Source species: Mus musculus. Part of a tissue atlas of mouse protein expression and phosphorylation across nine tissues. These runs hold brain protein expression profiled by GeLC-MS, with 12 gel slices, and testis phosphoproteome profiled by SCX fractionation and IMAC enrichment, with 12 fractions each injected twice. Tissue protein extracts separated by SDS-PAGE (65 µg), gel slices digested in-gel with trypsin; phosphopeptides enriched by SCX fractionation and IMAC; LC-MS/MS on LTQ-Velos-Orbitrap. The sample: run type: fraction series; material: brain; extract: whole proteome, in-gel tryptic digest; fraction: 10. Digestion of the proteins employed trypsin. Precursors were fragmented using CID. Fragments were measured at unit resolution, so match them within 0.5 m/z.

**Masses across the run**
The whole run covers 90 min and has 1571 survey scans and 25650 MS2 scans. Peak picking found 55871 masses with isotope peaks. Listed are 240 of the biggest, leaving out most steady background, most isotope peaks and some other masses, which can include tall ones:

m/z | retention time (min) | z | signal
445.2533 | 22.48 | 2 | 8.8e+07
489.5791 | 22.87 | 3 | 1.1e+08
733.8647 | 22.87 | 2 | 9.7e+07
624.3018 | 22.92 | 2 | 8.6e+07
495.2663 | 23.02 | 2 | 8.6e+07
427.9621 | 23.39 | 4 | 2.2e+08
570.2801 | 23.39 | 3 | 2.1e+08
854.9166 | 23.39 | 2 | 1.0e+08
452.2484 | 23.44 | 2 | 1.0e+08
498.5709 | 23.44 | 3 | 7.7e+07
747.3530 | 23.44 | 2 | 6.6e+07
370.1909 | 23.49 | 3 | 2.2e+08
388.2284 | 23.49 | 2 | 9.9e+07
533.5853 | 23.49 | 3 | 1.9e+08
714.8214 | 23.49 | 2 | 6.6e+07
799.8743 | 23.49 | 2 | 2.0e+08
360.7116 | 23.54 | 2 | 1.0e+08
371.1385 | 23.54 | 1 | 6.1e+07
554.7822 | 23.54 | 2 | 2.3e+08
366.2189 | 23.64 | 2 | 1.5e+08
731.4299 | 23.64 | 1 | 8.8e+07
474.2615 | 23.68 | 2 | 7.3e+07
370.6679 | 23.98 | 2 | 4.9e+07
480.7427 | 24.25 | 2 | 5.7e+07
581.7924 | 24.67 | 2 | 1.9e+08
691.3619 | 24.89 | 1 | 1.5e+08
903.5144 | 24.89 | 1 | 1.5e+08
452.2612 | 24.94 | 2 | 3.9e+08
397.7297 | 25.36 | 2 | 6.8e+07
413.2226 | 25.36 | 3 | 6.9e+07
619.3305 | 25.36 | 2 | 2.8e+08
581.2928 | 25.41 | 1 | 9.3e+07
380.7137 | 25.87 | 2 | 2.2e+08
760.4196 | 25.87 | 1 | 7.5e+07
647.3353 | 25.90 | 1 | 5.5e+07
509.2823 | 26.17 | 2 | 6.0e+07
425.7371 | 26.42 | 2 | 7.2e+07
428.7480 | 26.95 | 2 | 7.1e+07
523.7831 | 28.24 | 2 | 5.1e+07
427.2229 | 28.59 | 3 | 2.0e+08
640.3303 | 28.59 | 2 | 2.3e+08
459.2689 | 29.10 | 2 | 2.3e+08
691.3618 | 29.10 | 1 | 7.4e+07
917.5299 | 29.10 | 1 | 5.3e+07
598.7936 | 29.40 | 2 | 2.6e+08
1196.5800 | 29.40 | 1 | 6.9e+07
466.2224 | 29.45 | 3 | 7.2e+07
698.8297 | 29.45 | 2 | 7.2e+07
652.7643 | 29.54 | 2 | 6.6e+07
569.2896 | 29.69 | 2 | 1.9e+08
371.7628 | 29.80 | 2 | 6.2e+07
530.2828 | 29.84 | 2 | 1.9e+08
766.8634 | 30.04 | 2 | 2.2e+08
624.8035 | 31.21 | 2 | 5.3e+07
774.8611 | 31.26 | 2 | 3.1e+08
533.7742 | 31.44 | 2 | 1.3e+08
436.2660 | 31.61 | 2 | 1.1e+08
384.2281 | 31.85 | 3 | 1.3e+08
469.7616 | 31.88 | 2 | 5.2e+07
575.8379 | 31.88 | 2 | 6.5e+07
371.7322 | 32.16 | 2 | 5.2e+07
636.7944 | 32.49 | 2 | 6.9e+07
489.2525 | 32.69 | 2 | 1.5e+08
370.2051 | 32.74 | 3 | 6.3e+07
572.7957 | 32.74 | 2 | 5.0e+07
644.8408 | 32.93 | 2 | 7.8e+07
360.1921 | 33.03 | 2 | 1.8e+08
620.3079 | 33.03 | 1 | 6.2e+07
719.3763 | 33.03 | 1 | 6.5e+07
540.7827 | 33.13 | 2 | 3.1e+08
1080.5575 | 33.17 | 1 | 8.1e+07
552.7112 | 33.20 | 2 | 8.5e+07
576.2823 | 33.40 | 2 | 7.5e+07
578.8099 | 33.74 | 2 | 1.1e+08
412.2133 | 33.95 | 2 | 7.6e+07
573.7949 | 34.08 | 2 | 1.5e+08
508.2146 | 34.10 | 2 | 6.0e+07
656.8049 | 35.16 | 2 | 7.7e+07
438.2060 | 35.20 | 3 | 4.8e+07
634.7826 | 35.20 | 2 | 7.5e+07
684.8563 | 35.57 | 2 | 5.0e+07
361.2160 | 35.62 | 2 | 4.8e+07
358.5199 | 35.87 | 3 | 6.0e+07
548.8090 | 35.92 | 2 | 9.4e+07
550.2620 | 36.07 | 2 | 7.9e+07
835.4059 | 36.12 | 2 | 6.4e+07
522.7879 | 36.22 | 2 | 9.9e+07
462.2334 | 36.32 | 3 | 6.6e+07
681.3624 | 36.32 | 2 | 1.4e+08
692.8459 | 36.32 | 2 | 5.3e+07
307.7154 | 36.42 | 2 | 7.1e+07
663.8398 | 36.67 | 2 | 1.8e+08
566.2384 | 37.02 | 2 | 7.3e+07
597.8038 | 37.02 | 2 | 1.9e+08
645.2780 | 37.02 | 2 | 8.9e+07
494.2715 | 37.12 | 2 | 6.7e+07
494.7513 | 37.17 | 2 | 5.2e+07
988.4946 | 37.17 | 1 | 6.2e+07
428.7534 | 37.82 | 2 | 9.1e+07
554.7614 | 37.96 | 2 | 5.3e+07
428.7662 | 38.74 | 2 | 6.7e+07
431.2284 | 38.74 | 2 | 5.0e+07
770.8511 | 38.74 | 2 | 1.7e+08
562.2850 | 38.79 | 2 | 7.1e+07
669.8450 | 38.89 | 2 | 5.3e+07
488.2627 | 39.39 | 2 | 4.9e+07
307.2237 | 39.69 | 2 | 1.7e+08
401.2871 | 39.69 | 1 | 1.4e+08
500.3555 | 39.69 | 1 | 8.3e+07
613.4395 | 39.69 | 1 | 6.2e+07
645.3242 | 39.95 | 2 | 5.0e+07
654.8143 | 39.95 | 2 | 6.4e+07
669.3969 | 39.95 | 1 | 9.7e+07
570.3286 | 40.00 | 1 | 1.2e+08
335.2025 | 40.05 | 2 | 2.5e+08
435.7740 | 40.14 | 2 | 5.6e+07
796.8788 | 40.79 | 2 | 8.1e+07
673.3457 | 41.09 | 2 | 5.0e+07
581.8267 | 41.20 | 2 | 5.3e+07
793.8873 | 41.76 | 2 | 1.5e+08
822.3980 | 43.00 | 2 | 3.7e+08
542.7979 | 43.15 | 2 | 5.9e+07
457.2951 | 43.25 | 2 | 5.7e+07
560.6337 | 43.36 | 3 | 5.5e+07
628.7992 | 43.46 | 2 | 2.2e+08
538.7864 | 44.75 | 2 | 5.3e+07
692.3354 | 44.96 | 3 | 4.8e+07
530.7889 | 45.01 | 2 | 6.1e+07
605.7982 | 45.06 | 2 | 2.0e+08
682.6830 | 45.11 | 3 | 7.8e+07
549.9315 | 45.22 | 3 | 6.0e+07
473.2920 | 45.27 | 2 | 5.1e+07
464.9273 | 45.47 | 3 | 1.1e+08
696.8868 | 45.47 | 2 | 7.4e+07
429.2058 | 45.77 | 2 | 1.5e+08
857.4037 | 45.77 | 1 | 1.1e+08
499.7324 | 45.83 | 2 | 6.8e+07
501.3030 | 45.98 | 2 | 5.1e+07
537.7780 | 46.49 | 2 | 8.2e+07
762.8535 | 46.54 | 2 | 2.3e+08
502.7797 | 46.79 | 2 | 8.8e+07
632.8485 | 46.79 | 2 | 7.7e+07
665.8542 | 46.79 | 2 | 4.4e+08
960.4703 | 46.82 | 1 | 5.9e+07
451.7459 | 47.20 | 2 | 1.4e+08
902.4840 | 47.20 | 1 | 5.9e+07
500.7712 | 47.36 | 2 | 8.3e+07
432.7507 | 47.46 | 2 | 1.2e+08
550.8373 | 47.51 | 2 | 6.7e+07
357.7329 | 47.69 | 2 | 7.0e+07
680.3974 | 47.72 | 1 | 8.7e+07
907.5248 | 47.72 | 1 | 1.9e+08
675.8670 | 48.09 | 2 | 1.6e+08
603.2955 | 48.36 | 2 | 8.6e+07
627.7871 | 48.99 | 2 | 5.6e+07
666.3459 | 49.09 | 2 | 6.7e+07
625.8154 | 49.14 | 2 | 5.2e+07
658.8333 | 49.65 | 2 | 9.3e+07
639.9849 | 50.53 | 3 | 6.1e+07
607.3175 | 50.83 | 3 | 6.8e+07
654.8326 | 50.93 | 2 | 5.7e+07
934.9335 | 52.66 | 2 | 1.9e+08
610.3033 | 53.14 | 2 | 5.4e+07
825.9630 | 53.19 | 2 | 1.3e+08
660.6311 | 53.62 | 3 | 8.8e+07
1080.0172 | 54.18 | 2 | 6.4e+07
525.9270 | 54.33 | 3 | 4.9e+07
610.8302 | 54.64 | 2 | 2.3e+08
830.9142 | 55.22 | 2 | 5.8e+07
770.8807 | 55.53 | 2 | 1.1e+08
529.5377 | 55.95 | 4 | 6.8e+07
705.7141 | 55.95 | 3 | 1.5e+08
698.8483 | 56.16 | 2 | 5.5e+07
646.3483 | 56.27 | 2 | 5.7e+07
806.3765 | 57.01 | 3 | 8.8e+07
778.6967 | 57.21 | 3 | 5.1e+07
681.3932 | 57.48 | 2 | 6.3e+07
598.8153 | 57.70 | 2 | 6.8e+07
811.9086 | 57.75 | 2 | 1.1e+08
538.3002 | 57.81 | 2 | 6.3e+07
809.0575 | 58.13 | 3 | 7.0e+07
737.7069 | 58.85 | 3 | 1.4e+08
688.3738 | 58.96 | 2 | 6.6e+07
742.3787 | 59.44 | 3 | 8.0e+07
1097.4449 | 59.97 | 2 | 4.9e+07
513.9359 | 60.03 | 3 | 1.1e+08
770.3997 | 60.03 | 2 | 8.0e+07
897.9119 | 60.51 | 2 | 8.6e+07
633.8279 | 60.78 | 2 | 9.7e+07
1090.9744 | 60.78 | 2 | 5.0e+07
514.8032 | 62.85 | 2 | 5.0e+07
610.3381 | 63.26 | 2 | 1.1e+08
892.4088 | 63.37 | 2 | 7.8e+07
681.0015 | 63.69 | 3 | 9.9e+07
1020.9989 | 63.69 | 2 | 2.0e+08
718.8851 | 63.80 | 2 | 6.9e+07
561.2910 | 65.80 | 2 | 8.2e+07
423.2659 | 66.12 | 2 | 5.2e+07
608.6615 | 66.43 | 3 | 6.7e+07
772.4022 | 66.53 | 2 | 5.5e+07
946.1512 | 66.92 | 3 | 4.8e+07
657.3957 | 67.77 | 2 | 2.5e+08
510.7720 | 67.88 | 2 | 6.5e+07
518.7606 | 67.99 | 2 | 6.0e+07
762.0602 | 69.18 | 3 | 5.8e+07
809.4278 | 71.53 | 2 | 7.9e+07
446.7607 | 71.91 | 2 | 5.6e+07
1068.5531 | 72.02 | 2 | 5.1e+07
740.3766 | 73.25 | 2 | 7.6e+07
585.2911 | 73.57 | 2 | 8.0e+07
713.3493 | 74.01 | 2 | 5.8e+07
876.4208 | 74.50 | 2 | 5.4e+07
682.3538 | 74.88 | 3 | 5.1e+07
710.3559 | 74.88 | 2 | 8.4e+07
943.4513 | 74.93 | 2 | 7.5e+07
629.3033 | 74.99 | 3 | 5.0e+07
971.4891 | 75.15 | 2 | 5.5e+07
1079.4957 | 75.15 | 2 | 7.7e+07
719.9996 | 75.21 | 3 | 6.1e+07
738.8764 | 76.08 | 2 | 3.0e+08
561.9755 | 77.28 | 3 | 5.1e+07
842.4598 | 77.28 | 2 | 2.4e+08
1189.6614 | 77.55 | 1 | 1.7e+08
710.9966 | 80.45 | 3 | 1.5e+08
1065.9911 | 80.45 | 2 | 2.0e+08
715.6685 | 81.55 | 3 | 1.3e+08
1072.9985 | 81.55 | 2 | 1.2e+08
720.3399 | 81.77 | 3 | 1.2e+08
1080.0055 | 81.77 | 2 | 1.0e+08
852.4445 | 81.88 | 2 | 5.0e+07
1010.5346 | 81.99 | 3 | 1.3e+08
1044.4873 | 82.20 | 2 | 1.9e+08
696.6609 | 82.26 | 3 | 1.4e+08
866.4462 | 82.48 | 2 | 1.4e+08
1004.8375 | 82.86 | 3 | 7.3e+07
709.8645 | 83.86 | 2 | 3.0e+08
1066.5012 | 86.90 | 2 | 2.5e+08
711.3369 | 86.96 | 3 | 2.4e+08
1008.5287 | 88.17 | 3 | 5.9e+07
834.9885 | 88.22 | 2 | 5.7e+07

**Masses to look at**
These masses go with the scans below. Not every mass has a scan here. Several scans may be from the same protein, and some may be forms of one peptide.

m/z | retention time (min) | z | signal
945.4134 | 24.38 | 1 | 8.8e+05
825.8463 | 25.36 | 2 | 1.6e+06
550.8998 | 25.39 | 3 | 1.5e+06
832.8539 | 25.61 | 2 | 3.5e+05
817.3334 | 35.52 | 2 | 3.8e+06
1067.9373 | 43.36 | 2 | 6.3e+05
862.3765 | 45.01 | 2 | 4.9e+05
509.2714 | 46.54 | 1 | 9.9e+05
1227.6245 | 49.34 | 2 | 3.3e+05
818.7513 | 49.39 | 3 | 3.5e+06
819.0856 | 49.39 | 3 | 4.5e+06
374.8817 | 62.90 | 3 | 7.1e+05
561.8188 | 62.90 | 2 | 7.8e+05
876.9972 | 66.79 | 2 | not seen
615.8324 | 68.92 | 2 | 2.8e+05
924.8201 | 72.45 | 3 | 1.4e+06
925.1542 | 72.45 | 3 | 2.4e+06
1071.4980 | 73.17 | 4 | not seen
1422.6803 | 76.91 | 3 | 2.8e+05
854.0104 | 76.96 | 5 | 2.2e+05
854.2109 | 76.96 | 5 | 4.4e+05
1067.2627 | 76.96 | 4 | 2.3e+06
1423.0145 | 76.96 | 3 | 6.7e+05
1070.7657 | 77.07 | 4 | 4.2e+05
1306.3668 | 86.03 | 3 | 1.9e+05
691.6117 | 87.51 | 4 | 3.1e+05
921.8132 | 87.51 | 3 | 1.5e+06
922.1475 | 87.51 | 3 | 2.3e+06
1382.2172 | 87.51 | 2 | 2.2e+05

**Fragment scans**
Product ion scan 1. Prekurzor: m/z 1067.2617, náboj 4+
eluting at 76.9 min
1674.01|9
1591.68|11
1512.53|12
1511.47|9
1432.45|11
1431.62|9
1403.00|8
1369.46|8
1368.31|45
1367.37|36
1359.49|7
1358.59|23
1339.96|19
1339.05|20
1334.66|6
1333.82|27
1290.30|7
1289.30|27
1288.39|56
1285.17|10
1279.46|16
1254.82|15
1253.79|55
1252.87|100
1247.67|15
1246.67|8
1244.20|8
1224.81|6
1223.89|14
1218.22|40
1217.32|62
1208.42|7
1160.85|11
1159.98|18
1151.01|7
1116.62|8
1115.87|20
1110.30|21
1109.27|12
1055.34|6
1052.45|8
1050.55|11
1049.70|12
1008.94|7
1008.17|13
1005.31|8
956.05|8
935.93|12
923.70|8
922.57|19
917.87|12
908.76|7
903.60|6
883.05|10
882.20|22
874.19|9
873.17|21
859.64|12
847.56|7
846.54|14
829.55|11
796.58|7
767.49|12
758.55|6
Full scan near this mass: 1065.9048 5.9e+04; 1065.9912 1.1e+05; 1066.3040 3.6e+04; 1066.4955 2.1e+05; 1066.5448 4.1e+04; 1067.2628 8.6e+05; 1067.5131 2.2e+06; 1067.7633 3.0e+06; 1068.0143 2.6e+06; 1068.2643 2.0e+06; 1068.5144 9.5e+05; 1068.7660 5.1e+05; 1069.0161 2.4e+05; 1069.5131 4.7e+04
Fragment assignments: 1109.27 (y20²⁺), 1159.98 (y21²⁺ +T), 1217.32 (y22²⁺ +D), 1288.39 (y24²⁺ +AA), 1339.05 (y25²⁺ +T), 1367.37 (y26²⁺ +G), 1403.00 (y27²⁺ +A), 1431.62 (y28²⁺ +G), 1511.47 (y29²⁺ +C(+57.02)), 1008.17 (y29³⁺), 1591.68 (y30²⁺ +C(+57.02)), 1115.87 (y31³⁺ +Y), 1223.89 (y34³⁺ +PNI), 922.57 (b8), 846.54 (b15²⁺), 882.20 (b16²⁺ +A), 1252.87 (y23²⁺ or y35³⁺), 923.70 (b8 iso1)
Best hit: IHFISPNIYC(+57.02)C(+57.02)GAGTAADTDMTTQLISSNLELHSLTTGR
Certainty: highly likely

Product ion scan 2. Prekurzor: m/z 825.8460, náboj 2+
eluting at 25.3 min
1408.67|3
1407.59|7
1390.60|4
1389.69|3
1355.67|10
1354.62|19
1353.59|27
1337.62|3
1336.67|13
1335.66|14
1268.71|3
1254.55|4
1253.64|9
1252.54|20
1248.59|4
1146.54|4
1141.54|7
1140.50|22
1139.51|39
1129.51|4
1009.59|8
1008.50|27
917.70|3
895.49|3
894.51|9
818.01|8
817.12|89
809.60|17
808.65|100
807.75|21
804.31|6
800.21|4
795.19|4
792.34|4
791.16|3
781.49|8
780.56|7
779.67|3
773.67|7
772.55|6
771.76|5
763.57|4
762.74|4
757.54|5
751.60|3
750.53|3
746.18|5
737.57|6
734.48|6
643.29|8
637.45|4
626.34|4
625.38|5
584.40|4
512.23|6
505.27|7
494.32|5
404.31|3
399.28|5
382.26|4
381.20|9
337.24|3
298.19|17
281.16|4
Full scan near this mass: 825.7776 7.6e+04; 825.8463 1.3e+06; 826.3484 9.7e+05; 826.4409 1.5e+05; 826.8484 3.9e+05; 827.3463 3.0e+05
Fragment assignments: 404.31 (y3 +C(+57.02)PK), 505.27 (y4 +T), 734.48 (y6 +TQ), 894.51 (y7 +C(+57.02)), 1008.50 (y8 +N), 1139.51 (y9 +M), 1252.54 (y10 +I), 1353.59 (y11 +T), 298.19 (b2 +C(+57.02)H), 399.28 (b3 +T), 512.23 (b4 +I), 643.29 (b5 +M), 1146.54 (b9), 1407.59 (b11 +TC(+57.02)), 1335.66 (y11-H2O), 281.16 (b2-NH3), 381.20 (b3-H2O), 494.32 (b4-H2O), 625.38 (b5-H2O), 1129.51 (b9-NH3), 1389.69 (b11-H2O), 1390.60 (b11-NH3), 817.12 (parent-H2O²⁺), 895.49 (y7 iso1), 1009.59 (y8 iso1), 1140.50 (y9 iso1), 1253.64 (y10 iso1), 1336.67 (y11-H2O iso1), 1354.62 (y11 iso1), 1408.67 (b11 iso1)
Best hit: C(+57.02)HTIMNC(+57.02)TQTC(+57.02)PK
Certainty: almost certain

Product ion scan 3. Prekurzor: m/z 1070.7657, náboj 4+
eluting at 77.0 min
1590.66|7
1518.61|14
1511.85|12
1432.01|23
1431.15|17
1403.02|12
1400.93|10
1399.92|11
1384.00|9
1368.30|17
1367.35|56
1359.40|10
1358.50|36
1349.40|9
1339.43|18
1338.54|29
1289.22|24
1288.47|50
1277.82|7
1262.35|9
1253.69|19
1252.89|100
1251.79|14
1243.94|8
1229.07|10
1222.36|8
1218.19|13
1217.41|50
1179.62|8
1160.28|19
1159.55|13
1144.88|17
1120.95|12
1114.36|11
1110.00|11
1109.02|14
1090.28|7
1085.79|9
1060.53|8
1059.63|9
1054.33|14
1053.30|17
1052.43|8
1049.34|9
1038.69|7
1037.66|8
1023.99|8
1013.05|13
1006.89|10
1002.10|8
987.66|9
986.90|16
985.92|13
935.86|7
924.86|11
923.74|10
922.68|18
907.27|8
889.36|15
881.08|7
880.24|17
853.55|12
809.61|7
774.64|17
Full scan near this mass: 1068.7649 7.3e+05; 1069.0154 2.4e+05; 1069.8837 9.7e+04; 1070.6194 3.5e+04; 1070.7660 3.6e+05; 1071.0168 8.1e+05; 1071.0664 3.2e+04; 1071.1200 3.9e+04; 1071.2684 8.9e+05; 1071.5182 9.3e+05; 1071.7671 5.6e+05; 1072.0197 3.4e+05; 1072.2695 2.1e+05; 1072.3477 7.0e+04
Fragment assignments: 1109.02 (y20²⁺), 1159.55 (y21²⁺ +T), 1217.41 (y22²⁺ +D), 1252.89 (y23²⁺ +A), 1288.47 (y24²⁺ +A), 1367.35 (y26²⁺ +GT), 1403.02 (y27²⁺ +A), 1431.15 (y28²⁺ +G), 1518.61 (y29²⁺ +C(+71.04)), 809.61 (b7), 922.68 (b8 +I), 774.64 (b13²⁺), 1090.28 (b20²⁺), 1511.85 (b28-H2O²⁺), 923.74 (b8 iso1)
Best hit: IHFISPNIYC(+57.02)C(+71.04)GAGTAADTDMTTQLISSNLELHSLTTGR
Certainty: less likely

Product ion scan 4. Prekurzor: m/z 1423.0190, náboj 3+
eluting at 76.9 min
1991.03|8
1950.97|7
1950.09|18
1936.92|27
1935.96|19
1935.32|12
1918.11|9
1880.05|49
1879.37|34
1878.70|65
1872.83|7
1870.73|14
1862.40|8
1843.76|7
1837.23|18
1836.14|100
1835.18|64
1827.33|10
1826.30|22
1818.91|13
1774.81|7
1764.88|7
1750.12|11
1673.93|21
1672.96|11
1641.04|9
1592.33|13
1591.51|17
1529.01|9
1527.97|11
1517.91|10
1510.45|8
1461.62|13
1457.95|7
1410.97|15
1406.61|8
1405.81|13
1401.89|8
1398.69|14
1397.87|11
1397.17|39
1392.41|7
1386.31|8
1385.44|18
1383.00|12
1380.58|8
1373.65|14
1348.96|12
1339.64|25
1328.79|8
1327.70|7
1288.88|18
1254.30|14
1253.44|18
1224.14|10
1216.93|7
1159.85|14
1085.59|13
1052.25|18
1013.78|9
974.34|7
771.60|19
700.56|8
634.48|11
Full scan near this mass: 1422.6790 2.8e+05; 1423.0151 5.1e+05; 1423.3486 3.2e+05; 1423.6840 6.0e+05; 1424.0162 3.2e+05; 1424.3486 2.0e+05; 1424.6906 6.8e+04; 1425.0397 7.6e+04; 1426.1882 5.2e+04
Fragment assignments: 634.48 (y6), 771.60 (y7 +H), 1013.78 (y9 +EL), 1328.79 (y12 +SN(+0.98)L), 1052.25 (y19²⁺), 1253.44 (y23²⁺), 1288.88 (y24²⁺ +A), 1835.18 (y34²⁺), 1224.14 (y34³⁺), 1878.70 (y35²⁺ +S), 1935.32 (y36²⁺ +I), 1385.44 (y38³⁺ +HF), 1085.59 (b9), 1405.81 (b11 +C(+57.02)C(+57.02)), 1398.69 (y13-NH3), 1826.30 (y34-H2O²⁺), 1339.64 (y25²⁺ or y37³⁺), 1461.62 (b27-NH3²⁺ or b27-H2O²⁺), 1406.61 (b11 iso1)
Best hit: IHFISPNIYC(+57.02)C(+57.02)GAGTAADTDMTTQLISSN(+0.98)LELHSLTTGR
Certainty: less likely
Alternatives: IHFISPNIYC(+57.02)C(+57.02)GAGTAADTDMTTQ(+0.98)LISSNLELHSLTTGR (less likely); IHFISPNIYC(+57.02)C(+57.02)GAGTAADTDMTTQLISSNLELHSLTTGR selected as M+1 (less likely)

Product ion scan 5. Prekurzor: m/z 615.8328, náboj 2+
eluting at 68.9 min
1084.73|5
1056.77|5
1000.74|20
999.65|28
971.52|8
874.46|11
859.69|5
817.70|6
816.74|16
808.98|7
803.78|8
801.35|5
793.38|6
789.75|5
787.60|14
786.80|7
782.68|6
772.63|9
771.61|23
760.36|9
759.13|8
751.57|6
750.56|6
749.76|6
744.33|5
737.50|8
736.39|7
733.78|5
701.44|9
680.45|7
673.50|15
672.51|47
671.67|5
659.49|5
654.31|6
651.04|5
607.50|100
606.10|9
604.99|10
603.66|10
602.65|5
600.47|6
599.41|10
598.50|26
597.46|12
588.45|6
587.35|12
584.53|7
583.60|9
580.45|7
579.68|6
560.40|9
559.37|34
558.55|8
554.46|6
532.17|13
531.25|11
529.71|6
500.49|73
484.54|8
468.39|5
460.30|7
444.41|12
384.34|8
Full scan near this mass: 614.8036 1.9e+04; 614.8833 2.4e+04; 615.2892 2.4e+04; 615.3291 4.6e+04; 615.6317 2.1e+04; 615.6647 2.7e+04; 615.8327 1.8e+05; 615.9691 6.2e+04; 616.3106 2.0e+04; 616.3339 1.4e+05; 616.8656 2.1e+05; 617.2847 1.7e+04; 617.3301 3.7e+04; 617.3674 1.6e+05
Fragment assignments: 444.41 (y4), 672.51 (y6 +LD), 771.61 (y7 +V), 999.65 (y9 +PM), 500.49 (y9²⁺), 1056.77 (y10 +G), 460.30 (b4), 971.52 (b9), 1084.73 (b10 +I), 654.31 (b6-H2O), 559.37 (y5 or b5), 673.50 (y6 iso1), 772.63 (y7 iso1), 1000.74 (y9 iso1)
Best hit: C(+71.04)GPMVLDALIK
Certainty: highly likely

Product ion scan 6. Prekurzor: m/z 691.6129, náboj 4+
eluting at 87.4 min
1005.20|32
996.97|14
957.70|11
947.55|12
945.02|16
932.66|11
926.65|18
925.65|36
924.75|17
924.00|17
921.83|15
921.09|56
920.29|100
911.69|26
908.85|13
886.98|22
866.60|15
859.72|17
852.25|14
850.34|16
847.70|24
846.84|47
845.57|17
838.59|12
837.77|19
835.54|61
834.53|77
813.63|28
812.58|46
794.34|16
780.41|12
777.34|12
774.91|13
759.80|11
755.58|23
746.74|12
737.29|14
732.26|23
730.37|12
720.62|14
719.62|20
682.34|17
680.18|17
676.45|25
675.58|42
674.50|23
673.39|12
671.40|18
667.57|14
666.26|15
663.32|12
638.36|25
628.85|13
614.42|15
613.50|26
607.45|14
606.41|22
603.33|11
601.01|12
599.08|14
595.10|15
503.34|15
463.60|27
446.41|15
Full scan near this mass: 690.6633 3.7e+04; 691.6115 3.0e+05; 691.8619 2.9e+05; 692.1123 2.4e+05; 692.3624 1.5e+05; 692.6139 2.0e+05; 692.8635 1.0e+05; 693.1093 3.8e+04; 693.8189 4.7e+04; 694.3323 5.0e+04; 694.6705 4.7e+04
Fragment assignments: 446.41 (y4), 606.41 (y5 +C(+57.02)), 719.62 (y6 +L), 834.53 (y7 +D), 947.55 (y8 +I), 675.58 (y13²⁺), 732.26 (y14²⁺ +L), 846.84 (y16²⁺ +ND), 920.29 (y17²⁺ +F), 1005.20 (y19²⁺ +GI), 613.50 (b6), 755.58 (b8 +AA), 812.58 (b9 +G), 925.65 (b10 +I), 852.25 (b18²⁺), 813.63 (b9 iso1), 926.65 (b10 iso1)
Best hit: LVSEAIAAGIFNDLGSGSNIDLC(+57.02)VISK
Certainty: almost certain

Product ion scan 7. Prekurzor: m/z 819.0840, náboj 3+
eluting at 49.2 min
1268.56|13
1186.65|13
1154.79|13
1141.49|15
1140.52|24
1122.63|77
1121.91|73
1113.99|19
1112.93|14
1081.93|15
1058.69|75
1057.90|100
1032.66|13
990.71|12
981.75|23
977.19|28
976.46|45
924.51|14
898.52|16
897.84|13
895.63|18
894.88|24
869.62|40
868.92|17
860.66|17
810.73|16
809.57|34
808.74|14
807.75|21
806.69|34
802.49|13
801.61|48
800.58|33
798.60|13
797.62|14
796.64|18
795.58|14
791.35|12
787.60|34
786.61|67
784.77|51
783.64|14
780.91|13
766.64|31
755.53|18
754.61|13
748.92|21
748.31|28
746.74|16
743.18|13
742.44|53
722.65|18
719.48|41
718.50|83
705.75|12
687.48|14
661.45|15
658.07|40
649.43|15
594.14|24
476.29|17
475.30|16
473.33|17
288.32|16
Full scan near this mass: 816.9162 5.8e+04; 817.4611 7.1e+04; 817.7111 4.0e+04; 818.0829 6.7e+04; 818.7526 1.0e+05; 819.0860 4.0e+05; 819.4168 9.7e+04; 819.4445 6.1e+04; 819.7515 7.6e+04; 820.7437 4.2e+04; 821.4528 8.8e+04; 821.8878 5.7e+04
Fragment assignments: 475.30 (y4), 661.45 (y6 +SV), 718.50 (y7 +G), 1186.65 (y11), 594.14 (y11²⁺), 658.07 (y12²⁺ +K), 722.65 (y13²⁺ +E), 894.88 (y16²⁺ +QES), 976.46 (y17²⁺ +Y), 1057.90 (y18²⁺ +Y), 1121.91 (y19²⁺ +Q), 795.58 (b6), 924.51 (b7 +E), 1140.52 (b9 +SE), 1268.56 (b10 +K), 868.92 (b14²⁺), 897.84 (b15²⁺ +G), 990.71 (b17²⁺ +SV), 1154.79 (b20²⁺ +TVQ), 748.31 (y19³⁺ or b12²⁺), 719.48 (y7 iso1), 1141.49 (b9 iso1)
Best hit: VLQYYQESEKPEELGSVTVQK selected as M+1
Certainty: about even
Alternatives: VLQYYQESEKPEELGSVTVQ(+0.98)K (less likely); VLQYYQ(+0.98)ESEKPEELGSVTVQK (less likely)

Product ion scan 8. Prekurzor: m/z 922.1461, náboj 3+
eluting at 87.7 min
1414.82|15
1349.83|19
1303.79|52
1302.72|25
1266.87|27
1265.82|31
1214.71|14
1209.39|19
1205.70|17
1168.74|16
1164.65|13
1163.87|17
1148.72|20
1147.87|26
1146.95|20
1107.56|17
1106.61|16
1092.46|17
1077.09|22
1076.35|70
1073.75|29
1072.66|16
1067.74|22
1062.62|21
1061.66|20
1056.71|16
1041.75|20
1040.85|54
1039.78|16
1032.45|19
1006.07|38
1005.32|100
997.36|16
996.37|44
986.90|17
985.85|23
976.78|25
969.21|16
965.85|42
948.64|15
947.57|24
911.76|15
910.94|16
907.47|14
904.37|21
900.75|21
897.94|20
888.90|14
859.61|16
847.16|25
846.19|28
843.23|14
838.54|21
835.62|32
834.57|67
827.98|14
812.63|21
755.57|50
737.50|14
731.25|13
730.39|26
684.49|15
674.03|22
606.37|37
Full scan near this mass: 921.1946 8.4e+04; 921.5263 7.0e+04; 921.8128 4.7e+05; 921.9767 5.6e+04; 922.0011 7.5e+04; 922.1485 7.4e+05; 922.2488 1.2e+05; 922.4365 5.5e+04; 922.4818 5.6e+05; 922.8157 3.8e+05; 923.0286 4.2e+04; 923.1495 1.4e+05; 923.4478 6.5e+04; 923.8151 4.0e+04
Fragment assignments: 606.37 (y5), 834.57 (y7 +DL), 947.57 (y8 +I), 1061.66 (y9 +N), 1205.70 (y11 +GS), 1349.83 (y13 +GS), 976.78 (y18²⁺), 1005.32 (y19²⁺ +G), 1040.85 (y20²⁺ +A), 1076.35 (y21²⁺ +A), 684.49 (b7), 755.57 (b8 +A), 812.63 (b9 +G), 1072.66 (b11 +IF), 1414.82 (b14 +NDL), 965.85 (b20²⁺), 1209.39 (b24²⁺), 1265.82 (b25²⁺ +I), 737.50 (b8-H2O), 835.62 (y7 iso1), 948.64 (y8 iso1)
Best hit: LVSEAIAAGIFNDLGSGSNIDLC(+57.02)VISK selected as M+1
Certainty: about even
Alternatives: LVSEAIAAGIFN(+0.98)DLGSGSNIDLC(+57.02)VISK (about even)
Deamidation and a 13C precursor both add about 1 Da.

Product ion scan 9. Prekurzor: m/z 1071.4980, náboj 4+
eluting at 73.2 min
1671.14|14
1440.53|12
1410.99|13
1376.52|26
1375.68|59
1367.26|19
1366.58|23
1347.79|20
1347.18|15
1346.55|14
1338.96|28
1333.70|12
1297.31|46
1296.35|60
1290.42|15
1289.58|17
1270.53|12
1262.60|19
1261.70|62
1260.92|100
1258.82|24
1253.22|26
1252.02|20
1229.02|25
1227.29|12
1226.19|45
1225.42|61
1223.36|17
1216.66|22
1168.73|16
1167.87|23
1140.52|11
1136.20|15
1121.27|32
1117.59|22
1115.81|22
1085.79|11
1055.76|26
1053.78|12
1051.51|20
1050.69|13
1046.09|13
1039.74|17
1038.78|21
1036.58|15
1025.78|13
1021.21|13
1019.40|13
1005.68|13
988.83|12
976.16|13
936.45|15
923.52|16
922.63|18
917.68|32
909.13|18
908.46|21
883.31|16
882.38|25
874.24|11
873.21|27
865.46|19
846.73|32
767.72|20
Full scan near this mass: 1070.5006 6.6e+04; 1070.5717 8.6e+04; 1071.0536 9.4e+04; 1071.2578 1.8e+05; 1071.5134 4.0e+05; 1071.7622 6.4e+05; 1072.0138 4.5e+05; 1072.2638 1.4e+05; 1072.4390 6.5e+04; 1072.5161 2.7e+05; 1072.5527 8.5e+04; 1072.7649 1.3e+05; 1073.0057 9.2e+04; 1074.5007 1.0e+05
Fragment assignments: 1117.59 (y20²⁺), 1225.42 (y22²⁺ +DT), 1260.92 (y23²⁺ +A), 1347.18 (y25²⁺ +TA), 1375.68 (y26²⁺ +G), 1121.27 (y31³⁺), 922.63 (b8), 846.73 (b15²⁺), 1025.78 (b19²⁺), 917.68 (y26³⁺ or b17²⁺), 1296.35 (y36³⁺ or y24²⁺)
Best hit: IHFISPNIYC(+57.02)C(+57.02)GAGTAADTDM(+15.99)TTQLISSN(+0.98)LELHSLTTGR
Certainty: about even
Alternatives: IHFISPNIYC(+57.02)C(+57.02)GAGTAADTDM(+15.99)TTQ(+0.98)LISSNLELHSLTTGR (less likely)
Positional isomers that this scan does not fully resolve.

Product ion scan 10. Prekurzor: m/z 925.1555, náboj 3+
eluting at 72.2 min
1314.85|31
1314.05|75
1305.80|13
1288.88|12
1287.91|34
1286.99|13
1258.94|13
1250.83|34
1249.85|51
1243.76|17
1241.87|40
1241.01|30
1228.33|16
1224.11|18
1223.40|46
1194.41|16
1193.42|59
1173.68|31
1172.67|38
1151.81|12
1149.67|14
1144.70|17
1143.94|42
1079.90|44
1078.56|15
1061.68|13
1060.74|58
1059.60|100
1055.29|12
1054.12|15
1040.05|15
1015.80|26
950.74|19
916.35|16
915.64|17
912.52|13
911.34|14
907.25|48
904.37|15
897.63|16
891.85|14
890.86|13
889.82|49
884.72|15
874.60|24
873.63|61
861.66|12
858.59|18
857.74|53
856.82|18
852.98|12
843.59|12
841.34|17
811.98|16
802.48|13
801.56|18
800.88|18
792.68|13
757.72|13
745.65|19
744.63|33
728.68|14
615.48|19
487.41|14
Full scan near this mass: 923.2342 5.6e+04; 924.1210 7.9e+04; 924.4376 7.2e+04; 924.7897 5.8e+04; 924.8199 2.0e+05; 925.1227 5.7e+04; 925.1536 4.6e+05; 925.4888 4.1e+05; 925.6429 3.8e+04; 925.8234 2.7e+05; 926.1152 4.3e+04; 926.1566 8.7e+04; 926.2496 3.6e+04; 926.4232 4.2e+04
Fragment assignments: 487.41 (y4), 744.63 (y6 +EQ), 873.63 (y7 +E), 1059.60 (y8 +W), 1172.67 (y9 +L), 1243.76 (y10 +A), 728.68 (b6), 950.74 (b16²⁺), 1143.94 (b19²⁺ +EEQ), 1193.42 (b20²⁺ +V), 1249.85 (b21²⁺ +L), 1314.05 (b22²⁺ +Q), 615.48 (y5 or b5), 857.74 (y14²⁺ or b15²⁺), 1079.90 (y18²⁺ or b18²⁺), 1241.01 (y21²⁺ or b21-H2O²⁺), 745.65 (y6 iso1), 874.60 (y7 iso1), 1060.74 (y8 iso1), 1173.68 (y9 iso1)
Best hit: YKPIILTDDQVDQALWEEQVLQK selected as M+1
Certainty: more likely than not
Alternatives: YKPIILTDDQ(+0.98)VDQALWEEQVLQK (less likely); YKPIILTDDQVDQ(+0.98)ALWEEQVLQK (less likely)

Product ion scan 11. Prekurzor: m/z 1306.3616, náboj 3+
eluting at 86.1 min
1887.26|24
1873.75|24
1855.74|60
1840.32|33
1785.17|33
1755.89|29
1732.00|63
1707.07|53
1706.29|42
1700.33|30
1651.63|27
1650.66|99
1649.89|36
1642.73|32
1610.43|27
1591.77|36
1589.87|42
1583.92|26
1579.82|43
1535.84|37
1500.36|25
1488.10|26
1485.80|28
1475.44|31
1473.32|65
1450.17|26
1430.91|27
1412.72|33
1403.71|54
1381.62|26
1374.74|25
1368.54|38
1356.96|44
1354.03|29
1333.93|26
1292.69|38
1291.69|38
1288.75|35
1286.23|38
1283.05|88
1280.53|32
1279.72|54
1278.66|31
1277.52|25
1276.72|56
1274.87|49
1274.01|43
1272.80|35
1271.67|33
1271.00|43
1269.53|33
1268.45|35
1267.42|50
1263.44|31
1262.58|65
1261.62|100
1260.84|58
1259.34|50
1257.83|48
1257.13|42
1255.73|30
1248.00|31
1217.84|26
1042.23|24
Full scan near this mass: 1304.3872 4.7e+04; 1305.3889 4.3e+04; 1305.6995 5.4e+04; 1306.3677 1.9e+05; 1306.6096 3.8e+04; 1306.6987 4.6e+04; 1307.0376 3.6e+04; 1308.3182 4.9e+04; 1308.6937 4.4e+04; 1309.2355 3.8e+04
Fragment assignments: none made
Best hit: no confident match

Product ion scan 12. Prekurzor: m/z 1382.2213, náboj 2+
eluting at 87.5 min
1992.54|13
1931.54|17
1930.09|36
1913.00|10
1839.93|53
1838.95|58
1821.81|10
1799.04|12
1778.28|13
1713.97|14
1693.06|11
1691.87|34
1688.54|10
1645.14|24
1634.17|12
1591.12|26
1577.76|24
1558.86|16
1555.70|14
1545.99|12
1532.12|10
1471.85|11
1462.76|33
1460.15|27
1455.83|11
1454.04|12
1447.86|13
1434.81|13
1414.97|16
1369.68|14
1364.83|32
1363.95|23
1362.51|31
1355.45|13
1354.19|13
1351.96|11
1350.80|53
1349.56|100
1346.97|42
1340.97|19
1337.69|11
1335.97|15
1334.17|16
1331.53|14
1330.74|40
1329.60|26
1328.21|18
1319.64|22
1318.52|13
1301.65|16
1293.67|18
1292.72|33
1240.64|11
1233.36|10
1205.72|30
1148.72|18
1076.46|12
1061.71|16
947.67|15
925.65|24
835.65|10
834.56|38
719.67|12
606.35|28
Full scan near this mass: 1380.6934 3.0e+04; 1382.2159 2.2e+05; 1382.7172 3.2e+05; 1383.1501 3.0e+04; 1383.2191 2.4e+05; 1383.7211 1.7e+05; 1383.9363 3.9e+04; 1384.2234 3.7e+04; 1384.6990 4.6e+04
Same neutral mass as scan 6, at another charge and at about the same time. Recurring here: scan 6's b10, y5, y6, y7 and y8.
Fragment assignments: 606.35 (y5), 719.67 (y6 +L), 834.56 (y7 +D), 947.67 (y8 +I), 1061.71 (y9 +N), 1148.72 (y10 +S), 1205.72 (y11 +G), 1292.72 (y12 +S), 1349.56 (y13 +G), 1462.76 (y14 +L), 1577.76 (y15 +D), 1691.87 (y16 +N), 1838.95 (y17 +F), 925.65 (b10), 1301.65 (b13 +FND), 1414.97 (b14 +L), 1471.85 (b15 +G), 1558.86 (b16 +S), 1930.09 (b20), 1799.04 (b19-H2O), 1913.00 (b20-NH3), 835.65 (y7 iso1), 1293.67 (y12 iso1), 1693.06 (y16 iso1), 1839.93 (y17 iso1)
Best hit: LVSEAIAAGIFNDLGSGSNIDLC(+57.02)VISK
Certainty: almost certain

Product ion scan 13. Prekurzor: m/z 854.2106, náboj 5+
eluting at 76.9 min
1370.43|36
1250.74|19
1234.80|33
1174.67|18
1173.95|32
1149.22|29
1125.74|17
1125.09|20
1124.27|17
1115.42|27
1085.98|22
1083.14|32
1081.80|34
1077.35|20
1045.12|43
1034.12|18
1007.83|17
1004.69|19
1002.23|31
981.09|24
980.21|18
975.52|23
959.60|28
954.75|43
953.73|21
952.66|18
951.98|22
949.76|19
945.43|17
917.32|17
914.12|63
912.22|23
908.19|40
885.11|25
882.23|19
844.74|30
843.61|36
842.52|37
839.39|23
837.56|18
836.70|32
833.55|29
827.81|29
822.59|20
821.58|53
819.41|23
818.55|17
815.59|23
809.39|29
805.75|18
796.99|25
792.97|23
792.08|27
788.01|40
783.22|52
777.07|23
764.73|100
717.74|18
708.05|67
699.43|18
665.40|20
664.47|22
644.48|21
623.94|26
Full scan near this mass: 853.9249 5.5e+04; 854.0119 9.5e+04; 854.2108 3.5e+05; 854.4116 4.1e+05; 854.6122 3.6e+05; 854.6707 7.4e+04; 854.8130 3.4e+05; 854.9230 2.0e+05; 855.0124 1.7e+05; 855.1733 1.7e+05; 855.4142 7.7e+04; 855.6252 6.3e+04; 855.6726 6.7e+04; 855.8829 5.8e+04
Fragment assignments: 821.58 (y15²⁺), 809.39 (b7), 1083.14 (b20²⁺), 1370.43 (b25²⁺)
Best hit: IHFISPNIYC(+57.02)C(+57.02)GAGTAADTDMTTQLISSN(+0.98)LELHSLTTGR
Certainty: less likely
Alternatives: IHFISPN(+0.98)IYC(+57.02)C(+57.02)GAGTAADTDMTTQLISSNLELHSLTTGR (less likely); IHFISPNIYC(+57.02)C(+57.02)GAGTAADTDMTTQ(+0.98)LISSNLELHSLTTGR (less likely)
Positional isomers that this scan does not fully resolve.

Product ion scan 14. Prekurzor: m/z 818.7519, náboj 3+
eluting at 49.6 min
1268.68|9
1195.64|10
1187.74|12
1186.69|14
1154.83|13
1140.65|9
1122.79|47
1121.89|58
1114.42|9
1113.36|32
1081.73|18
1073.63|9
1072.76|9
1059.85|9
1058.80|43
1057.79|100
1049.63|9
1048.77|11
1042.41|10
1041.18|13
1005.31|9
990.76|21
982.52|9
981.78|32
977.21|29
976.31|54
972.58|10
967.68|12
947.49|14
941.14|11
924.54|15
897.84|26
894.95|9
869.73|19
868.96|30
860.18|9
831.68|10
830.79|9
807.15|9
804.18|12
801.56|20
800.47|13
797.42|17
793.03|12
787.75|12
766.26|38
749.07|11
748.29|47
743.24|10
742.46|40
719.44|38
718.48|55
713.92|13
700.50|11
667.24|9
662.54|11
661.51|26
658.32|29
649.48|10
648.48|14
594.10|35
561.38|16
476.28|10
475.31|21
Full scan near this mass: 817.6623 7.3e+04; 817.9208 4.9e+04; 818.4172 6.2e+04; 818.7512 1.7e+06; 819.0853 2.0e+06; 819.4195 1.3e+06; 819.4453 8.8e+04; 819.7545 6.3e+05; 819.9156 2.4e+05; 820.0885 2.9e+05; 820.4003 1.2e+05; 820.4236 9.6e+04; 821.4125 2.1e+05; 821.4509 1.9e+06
Fragment assignments: 475.31 (y4), 661.51 (y6 +SV), 718.48 (y7 +G), 831.68 (y8 +L), 1186.69 (y11 +PEE), 594.10 (y11²⁺), 766.26 (y14²⁺ +SEK), 830.79 (y15²⁺ +E), 976.31 (y17²⁺ +YQ), 1057.79 (y18²⁺ +Y), 1121.89 (y19²⁺ +Q), 667.24 (b5), 924.54 (b7 +QE), 1140.65 (b9 +SE), 1268.68 (b10 +K), 868.96 (b14²⁺), 897.84 (b15²⁺ +G), 941.14 (b16²⁺ +S), 990.76 (b17²⁺ +V), 1041.18 (b18²⁺ +T), 1154.83 (b20²⁺ +VQ), 700.50 (y7-H2O), 981.78 (b17-H2O²⁺), 748.29 (b12²⁺ or y19³⁺), 662.54 (y6 iso1), 1187.74 (y11 iso1)
Best hit: VLQYYQESEKPEELGSVTVQK
Certainty: almost certain

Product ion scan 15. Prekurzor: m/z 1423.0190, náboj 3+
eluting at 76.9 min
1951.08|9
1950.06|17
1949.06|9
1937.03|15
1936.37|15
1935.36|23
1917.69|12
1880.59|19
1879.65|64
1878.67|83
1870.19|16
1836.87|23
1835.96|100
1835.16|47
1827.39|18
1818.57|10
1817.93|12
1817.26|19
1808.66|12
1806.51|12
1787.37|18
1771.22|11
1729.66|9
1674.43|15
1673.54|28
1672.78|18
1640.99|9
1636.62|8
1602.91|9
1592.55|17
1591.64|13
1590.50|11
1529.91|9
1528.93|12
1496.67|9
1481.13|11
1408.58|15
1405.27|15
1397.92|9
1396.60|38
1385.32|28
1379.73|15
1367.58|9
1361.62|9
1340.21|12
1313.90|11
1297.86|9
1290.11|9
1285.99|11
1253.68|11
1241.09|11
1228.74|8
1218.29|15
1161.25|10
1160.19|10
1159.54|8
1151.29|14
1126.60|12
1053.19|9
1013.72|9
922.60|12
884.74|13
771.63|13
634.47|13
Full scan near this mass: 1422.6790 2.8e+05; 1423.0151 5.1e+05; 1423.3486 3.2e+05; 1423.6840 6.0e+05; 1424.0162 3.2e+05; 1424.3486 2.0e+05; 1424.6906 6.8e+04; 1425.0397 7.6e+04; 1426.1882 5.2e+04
Compared with scan 1, this peptide measures about 1.02 Da heavier. The peaks in common include scan 1's b8, y21²⁺, y26²⁺ and y30²⁺.
Fragment assignments: 634.47 (y6), 771.63 (y7 +H), 1013.72 (y9 +EL), 1126.60 (y10 +L), 1528.93 (y14), 1160.19 (y21²⁺), 1367.58 (y26²⁺), 1591.64 (y30²⁺), 1673.54 (y31²⁺ +Y), 1729.66 (y32²⁺ +I), 1835.16 (y34²⁺ +PN), 1878.67 (y35²⁺ +S), 1935.36 (y36²⁺ +I), 922.60 (b8), 1949.06 (b18), 1313.90 (b24²⁺), 1817.26 (b33²⁺), 1917.69 (b35²⁺ +SL), 1529.91 (y14 iso1)
Best hit: IHFISPNIYC(+57.02)C(+57.02)GAGTAADTDMTTQLISSN(+0.98)LELHSLTTGR
Certainty: about even
Alternatives: IHFISPNIYC(+57.02)C(+57.02)GAGTAADTDMTTQ(+0.98)LISSNLELHSLTTGR (less likely); IHFISPNIYC(+57.02)C(+57.02)GAGTAADTDMTTQLISSNLELHSLTTGR selected as M+1 (less likely)

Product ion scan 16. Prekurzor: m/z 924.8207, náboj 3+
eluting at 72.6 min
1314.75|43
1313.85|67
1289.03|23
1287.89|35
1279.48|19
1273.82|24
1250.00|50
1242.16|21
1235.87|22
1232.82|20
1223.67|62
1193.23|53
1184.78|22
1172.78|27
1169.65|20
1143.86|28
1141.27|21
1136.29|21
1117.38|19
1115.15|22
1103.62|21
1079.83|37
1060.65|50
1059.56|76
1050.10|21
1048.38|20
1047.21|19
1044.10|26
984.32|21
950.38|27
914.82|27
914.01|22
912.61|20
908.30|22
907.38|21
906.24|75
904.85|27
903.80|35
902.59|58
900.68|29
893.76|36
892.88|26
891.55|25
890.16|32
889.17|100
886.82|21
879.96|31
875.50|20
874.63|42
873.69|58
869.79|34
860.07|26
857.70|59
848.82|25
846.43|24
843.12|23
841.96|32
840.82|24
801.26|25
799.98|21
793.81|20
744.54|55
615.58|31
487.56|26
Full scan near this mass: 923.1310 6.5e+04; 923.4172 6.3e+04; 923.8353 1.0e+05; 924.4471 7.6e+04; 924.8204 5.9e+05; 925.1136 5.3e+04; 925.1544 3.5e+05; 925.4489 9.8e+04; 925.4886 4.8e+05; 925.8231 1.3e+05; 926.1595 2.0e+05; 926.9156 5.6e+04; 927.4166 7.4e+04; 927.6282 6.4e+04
Fragment assignments: 487.56 (y4), 744.54 (y6 +EQ), 873.69 (y7 +E), 1172.78 (y9 +LW), 793.81 (y13²⁺), 1136.29 (y19²⁺), 801.26 (b14²⁺), 1143.86 (b19²⁺), 1250.00 (b21²⁺ +VL), 1313.85 (b22²⁺ +Q), 615.58 (y5 or b5), 848.82 (b15-H2O²⁺ or y14-H2O²⁺), 857.70 (y14²⁺ or b15²⁺), 1059.56 (y8 or b9), 1079.83 (y18²⁺ or b18²⁺), 874.63 (y7 iso1)
Best hit: YKPIILTDDQVDQALWEEQVLQK
Certainty: almost certain

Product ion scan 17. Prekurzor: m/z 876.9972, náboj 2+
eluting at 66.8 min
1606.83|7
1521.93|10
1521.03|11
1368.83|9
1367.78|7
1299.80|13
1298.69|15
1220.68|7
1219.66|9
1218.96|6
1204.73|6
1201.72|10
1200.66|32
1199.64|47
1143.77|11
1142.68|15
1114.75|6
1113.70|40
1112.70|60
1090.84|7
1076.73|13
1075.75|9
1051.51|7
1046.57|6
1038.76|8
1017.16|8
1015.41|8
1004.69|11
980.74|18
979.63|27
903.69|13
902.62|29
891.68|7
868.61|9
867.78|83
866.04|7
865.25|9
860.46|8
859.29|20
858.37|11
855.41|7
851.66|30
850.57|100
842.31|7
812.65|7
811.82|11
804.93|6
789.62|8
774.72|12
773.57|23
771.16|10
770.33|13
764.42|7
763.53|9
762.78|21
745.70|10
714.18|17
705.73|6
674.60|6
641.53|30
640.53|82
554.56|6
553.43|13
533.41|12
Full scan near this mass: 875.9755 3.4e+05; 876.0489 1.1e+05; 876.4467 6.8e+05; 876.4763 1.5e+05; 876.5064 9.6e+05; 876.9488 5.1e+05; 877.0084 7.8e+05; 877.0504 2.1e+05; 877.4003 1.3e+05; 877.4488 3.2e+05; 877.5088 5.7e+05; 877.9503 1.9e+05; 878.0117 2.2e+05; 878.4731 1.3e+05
Fragment assignments: 640.53 (y6), 850.57 (y8 +PL), 979.63 (y9 +E), 1142.68 (y10 +Y), 1199.64 (y11 +G), 1298.69 (y12 +V), 867.78 (parent-H2O²⁺), 641.53 (y6 iso1), 851.66 (y8 iso1), 980.74 (y9 iso1), 1143.77 (y10 iso1), 1200.66 (y11 iso1), 1299.80 (y12 iso1)
Best hit: VLIQ(+0.98)VGYEPLPPTIGR
Certainty: more likely than not
Alternatives: VLIQVGYEPLPPTIGR selected as M+1 (less likely)

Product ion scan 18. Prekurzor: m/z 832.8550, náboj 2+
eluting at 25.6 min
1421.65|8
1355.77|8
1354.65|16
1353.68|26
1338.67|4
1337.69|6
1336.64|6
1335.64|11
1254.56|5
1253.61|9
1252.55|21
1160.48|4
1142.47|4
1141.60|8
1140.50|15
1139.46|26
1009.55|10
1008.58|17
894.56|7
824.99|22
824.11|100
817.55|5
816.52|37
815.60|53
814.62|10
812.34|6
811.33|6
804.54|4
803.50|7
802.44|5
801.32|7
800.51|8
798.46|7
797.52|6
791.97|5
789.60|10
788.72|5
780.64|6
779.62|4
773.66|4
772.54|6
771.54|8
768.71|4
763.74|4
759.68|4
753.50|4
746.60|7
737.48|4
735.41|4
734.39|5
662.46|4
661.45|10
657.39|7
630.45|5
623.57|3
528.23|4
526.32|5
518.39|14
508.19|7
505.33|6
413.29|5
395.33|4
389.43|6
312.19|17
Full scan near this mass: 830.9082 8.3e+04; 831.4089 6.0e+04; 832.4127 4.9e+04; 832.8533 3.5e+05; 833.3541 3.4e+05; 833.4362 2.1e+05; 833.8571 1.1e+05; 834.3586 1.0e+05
Against scan 2, this peptide measures about 14.02 Da heavier. Recurring here: that scan's y4, y6, y7, y8, y9, y10 and y11. Shifted by that mass: scan 2's b2 to 312.19, b3 to 413.29, b4 to 526.32, b5 to 657.39, b9 to 1160.48.
Fragment assignments: 505.33 (y4), 734.39 (y6 +TQ), 894.56 (y7 +C(+57.02)), 1008.58 (y8 +N), 1139.46 (y9 +M), 1252.55 (y10 +I), 1353.68 (y11 +T), 312.19 (b2 +C(+71.04)H), 413.29 (b3 +T), 526.32 (b4 +I), 657.39 (b5 +M), 771.54 (b6 +N), 1160.48 (b9 +C(+57.02)TQ), 1421.65 (b11 +TC(+57.02)), 1335.64 (y11-H2O), 395.33 (b3-H2O), 753.50 (b6-H2O), 824.11 (parent-H2O²⁺), 1009.55 (y8 iso1), 1140.50 (y9 iso1), 1253.61 (y10 iso1), 1354.65 (y11 iso1)
Best hit: C(+71.04)HTIMNC(+57.02)TQTC(+57.02)PK
Certainty: more likely than not

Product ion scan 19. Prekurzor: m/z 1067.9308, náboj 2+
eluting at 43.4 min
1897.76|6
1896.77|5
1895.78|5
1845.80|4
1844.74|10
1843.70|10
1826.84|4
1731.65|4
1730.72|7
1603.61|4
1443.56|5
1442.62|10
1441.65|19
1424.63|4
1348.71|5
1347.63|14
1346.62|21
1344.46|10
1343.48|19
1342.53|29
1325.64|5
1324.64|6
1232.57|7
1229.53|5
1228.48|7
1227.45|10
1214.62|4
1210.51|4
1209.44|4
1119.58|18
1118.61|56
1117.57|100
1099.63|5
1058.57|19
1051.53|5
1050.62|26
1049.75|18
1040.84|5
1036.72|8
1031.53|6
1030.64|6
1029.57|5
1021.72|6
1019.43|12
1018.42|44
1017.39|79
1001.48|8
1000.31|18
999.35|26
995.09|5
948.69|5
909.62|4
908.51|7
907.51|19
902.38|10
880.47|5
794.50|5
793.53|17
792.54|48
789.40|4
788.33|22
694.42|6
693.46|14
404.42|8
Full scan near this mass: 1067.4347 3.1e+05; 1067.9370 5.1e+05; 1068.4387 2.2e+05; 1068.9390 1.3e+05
Fragment assignments: 404.42 (y4), 693.46 (y6 +C(+57.02)E), 792.54 (y7 +V), 907.51 (y8 +D), 1117.57 (y10 +PI), 1232.57 (y11 +D), 999.35 (y18²⁺), 788.33 (b7), 995.09 (b18²⁺), 1099.63 (y10-H2O), 1214.62 (y11-H2O), 1210.51 (b11-H2O), 1424.63 (b13-H2O), 1826.84 (b16-H2O), 694.42 (y6 iso1), 789.40 (b7 iso1), 793.53 (y7 iso1), 908.51 (y8 iso1), 1118.61 (y10 iso1)
Best hit: HTGC(+57.02)C(+57.02)GDN(+0.98)DPIDVC(+57.02)EIGSK
Certainty: about even
Alternatives: HTGC(+57.02)C(+57.02)GDNDPIDVC(+57.02)EIGSK selected as M+1 (about even)
Deamidation and a 13C precursor both add about 1 Da.

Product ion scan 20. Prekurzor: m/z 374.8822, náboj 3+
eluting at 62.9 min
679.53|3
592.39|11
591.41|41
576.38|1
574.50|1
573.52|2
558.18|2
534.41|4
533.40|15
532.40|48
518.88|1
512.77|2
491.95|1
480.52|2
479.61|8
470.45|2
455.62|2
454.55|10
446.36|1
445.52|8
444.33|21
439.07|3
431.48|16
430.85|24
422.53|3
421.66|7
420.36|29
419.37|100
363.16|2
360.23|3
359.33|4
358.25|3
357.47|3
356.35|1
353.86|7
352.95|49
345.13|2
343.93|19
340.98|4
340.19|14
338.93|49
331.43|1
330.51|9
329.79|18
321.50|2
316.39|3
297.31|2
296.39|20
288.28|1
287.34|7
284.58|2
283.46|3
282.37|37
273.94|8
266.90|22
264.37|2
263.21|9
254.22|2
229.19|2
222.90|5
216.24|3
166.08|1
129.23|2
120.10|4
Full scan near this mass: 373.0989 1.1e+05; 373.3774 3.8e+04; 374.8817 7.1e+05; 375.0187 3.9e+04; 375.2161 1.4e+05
Fragment assignments: 263.21 (y2 +PF), 419.37 (y3 +R), 532.40 (y4 +L), 266.90 (y4²⁺), 679.53 (y5 +F), 454.55 (y7²⁺ +LD), 216.24 (b2 +SK), 444.33 (b4 +LD), 222.90 (b4²⁺), 591.41 (b5 +F), 296.39 (b5²⁺), 352.95 (b6²⁺ +L), 430.85 (b7²⁺ +R), 479.61 (b8²⁺ +P), 343.93 (b6-H2O²⁺), 120.10 (immonium F), 420.36 (y3 iso1), 445.52 (b4 iso1), 533.40 (y4 iso1), 592.39 (b5 iso1)
Best hit: SKLDFLRPF
Certainty: almost certain

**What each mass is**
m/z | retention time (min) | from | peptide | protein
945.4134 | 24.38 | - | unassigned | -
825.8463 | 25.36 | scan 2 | C(+57.02)HTIMNC(+57.02)TQTC(+57.02)PK | Sdhb
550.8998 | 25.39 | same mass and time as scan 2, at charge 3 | C(+57.02)HTIMNC(+57.02)TQTC(+57.02)PK | Sdhb
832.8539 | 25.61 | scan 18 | C(+71.04)HTIMNC(+57.02)TQTC(+57.02)PK (uncertain) | Sdhb, if the peptide is right
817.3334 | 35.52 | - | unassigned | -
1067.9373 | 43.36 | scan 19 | HTGC(+57.02)C(+57.02)GDN(+0.98)DPIDVC(+57.02)EIGSK (uncertain) | Ppa1
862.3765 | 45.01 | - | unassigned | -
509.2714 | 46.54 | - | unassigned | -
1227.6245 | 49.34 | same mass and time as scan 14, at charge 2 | VLQYYQESEKPEELGSVTVQK | Mtch2
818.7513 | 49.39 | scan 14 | VLQYYQESEKPEELGSVTVQK | Mtch2
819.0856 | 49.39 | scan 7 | VLQYYQESEKPEELGSVTVQK selected as M+1 (only a guess) | Mtch2, if the peptide is right
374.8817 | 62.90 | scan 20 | SKLDFLRPF | Psmb7
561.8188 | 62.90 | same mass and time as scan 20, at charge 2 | SKLDFLRPF | Psmb7
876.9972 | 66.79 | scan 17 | VLIQ(+0.98)VGYEPLPPTIGR (modification uncertain) | Mtch2
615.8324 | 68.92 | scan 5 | C(+71.04)GPMVLDALIK | Sdhb
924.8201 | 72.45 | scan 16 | YKPIILTDDQVDQALWEEQVLQK | Timm29
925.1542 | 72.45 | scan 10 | YKPIILTDDQVDQALWEEQVLQK selected as M+1 (modification uncertain) | Timm29
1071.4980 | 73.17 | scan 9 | IHFISPNIYC(+57.02)C(+57.02)GAGTAADTDM(+15.99)TTQLISSN(+0.98)LELHSLTTGR (only a guess) | Psmb7, if the peptide is right
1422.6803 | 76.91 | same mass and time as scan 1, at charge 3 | IHFISPNIYC(+57.02)C(+57.02)GAGTAADTDMTTQLISSNLELHSLTTGR | Psmb7
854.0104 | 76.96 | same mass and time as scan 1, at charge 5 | IHFISPNIYC(+57.02)C(+57.02)GAGTAADTDMTTQLISSNLELHSLTTGR | Psmb7
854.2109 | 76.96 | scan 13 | IHFISPNIYC(+57.02)C(+57.02)GAGTAADTDMTTQLISSN(+0.98)LELHSLTTGR (only a guess) | Psmb7, if the peptide is right
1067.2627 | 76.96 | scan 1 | IHFISPNIYC(+57.02)C(+57.02)GAGTAADTDMTTQLISSNLELHSLTTGR | Psmb7
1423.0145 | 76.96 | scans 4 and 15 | IHFISPNIYC(+57.02)C(+57.02)GAGTAADTDMTTQLISSN(+0.98)LELHSLTTGR (uncertain) | Psmb7, if the peptide is right
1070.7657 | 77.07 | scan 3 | IHFISPNIYC(+57.02)C(+71.04)GAGTAADTDMTTQLISSNLELHSLTTGR (only a guess) | Psmb7, if the peptide is right
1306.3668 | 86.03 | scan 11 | unassigned | -
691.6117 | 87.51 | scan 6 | LVSEAIAAGIFNDLGSGSNIDLC(+57.02)VISK | Psmb7
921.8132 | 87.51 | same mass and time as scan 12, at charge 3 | LVSEAIAAGIFNDLGSGSNIDLC(+57.02)VISK | Psmb7
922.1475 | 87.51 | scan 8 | LVSEAIAAGIFNDLGSGSNIDLC(+57.02)VISK selected as M+1 (uncertain) | Psmb7
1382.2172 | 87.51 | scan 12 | LVSEAIAAGIFNDLGSGSNIDLC(+57.02)VISK | Psmb7

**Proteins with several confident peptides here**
- Scans 1, 6, 8, 12 and 20: 3 peptides of Proteasome subunit beta type-7 (Psmb7, P70195). These scans cover residues 77-115 and 197-232 of its 277 residues. Scans 3, 4, 9, 13 and 15 may belong here too.
- Scans 2 and 5: 2 peptides of Succinate dehydrogenase [ubiquinone] iron-sulfur subunit, mitochondrial (Sdhb, Q9CQA3). These scans cover residues 70-80 and 245-257 of its 282 residues. Scan 18 may belong here too.
- Scans 14 and 17: 2 peptides of Mitochondrial carrier homolog 2 (Mtch2, Q791V5). These scans cover residues 26-41 and 91-111 of its 303 residues. Scan 7 may belong here too.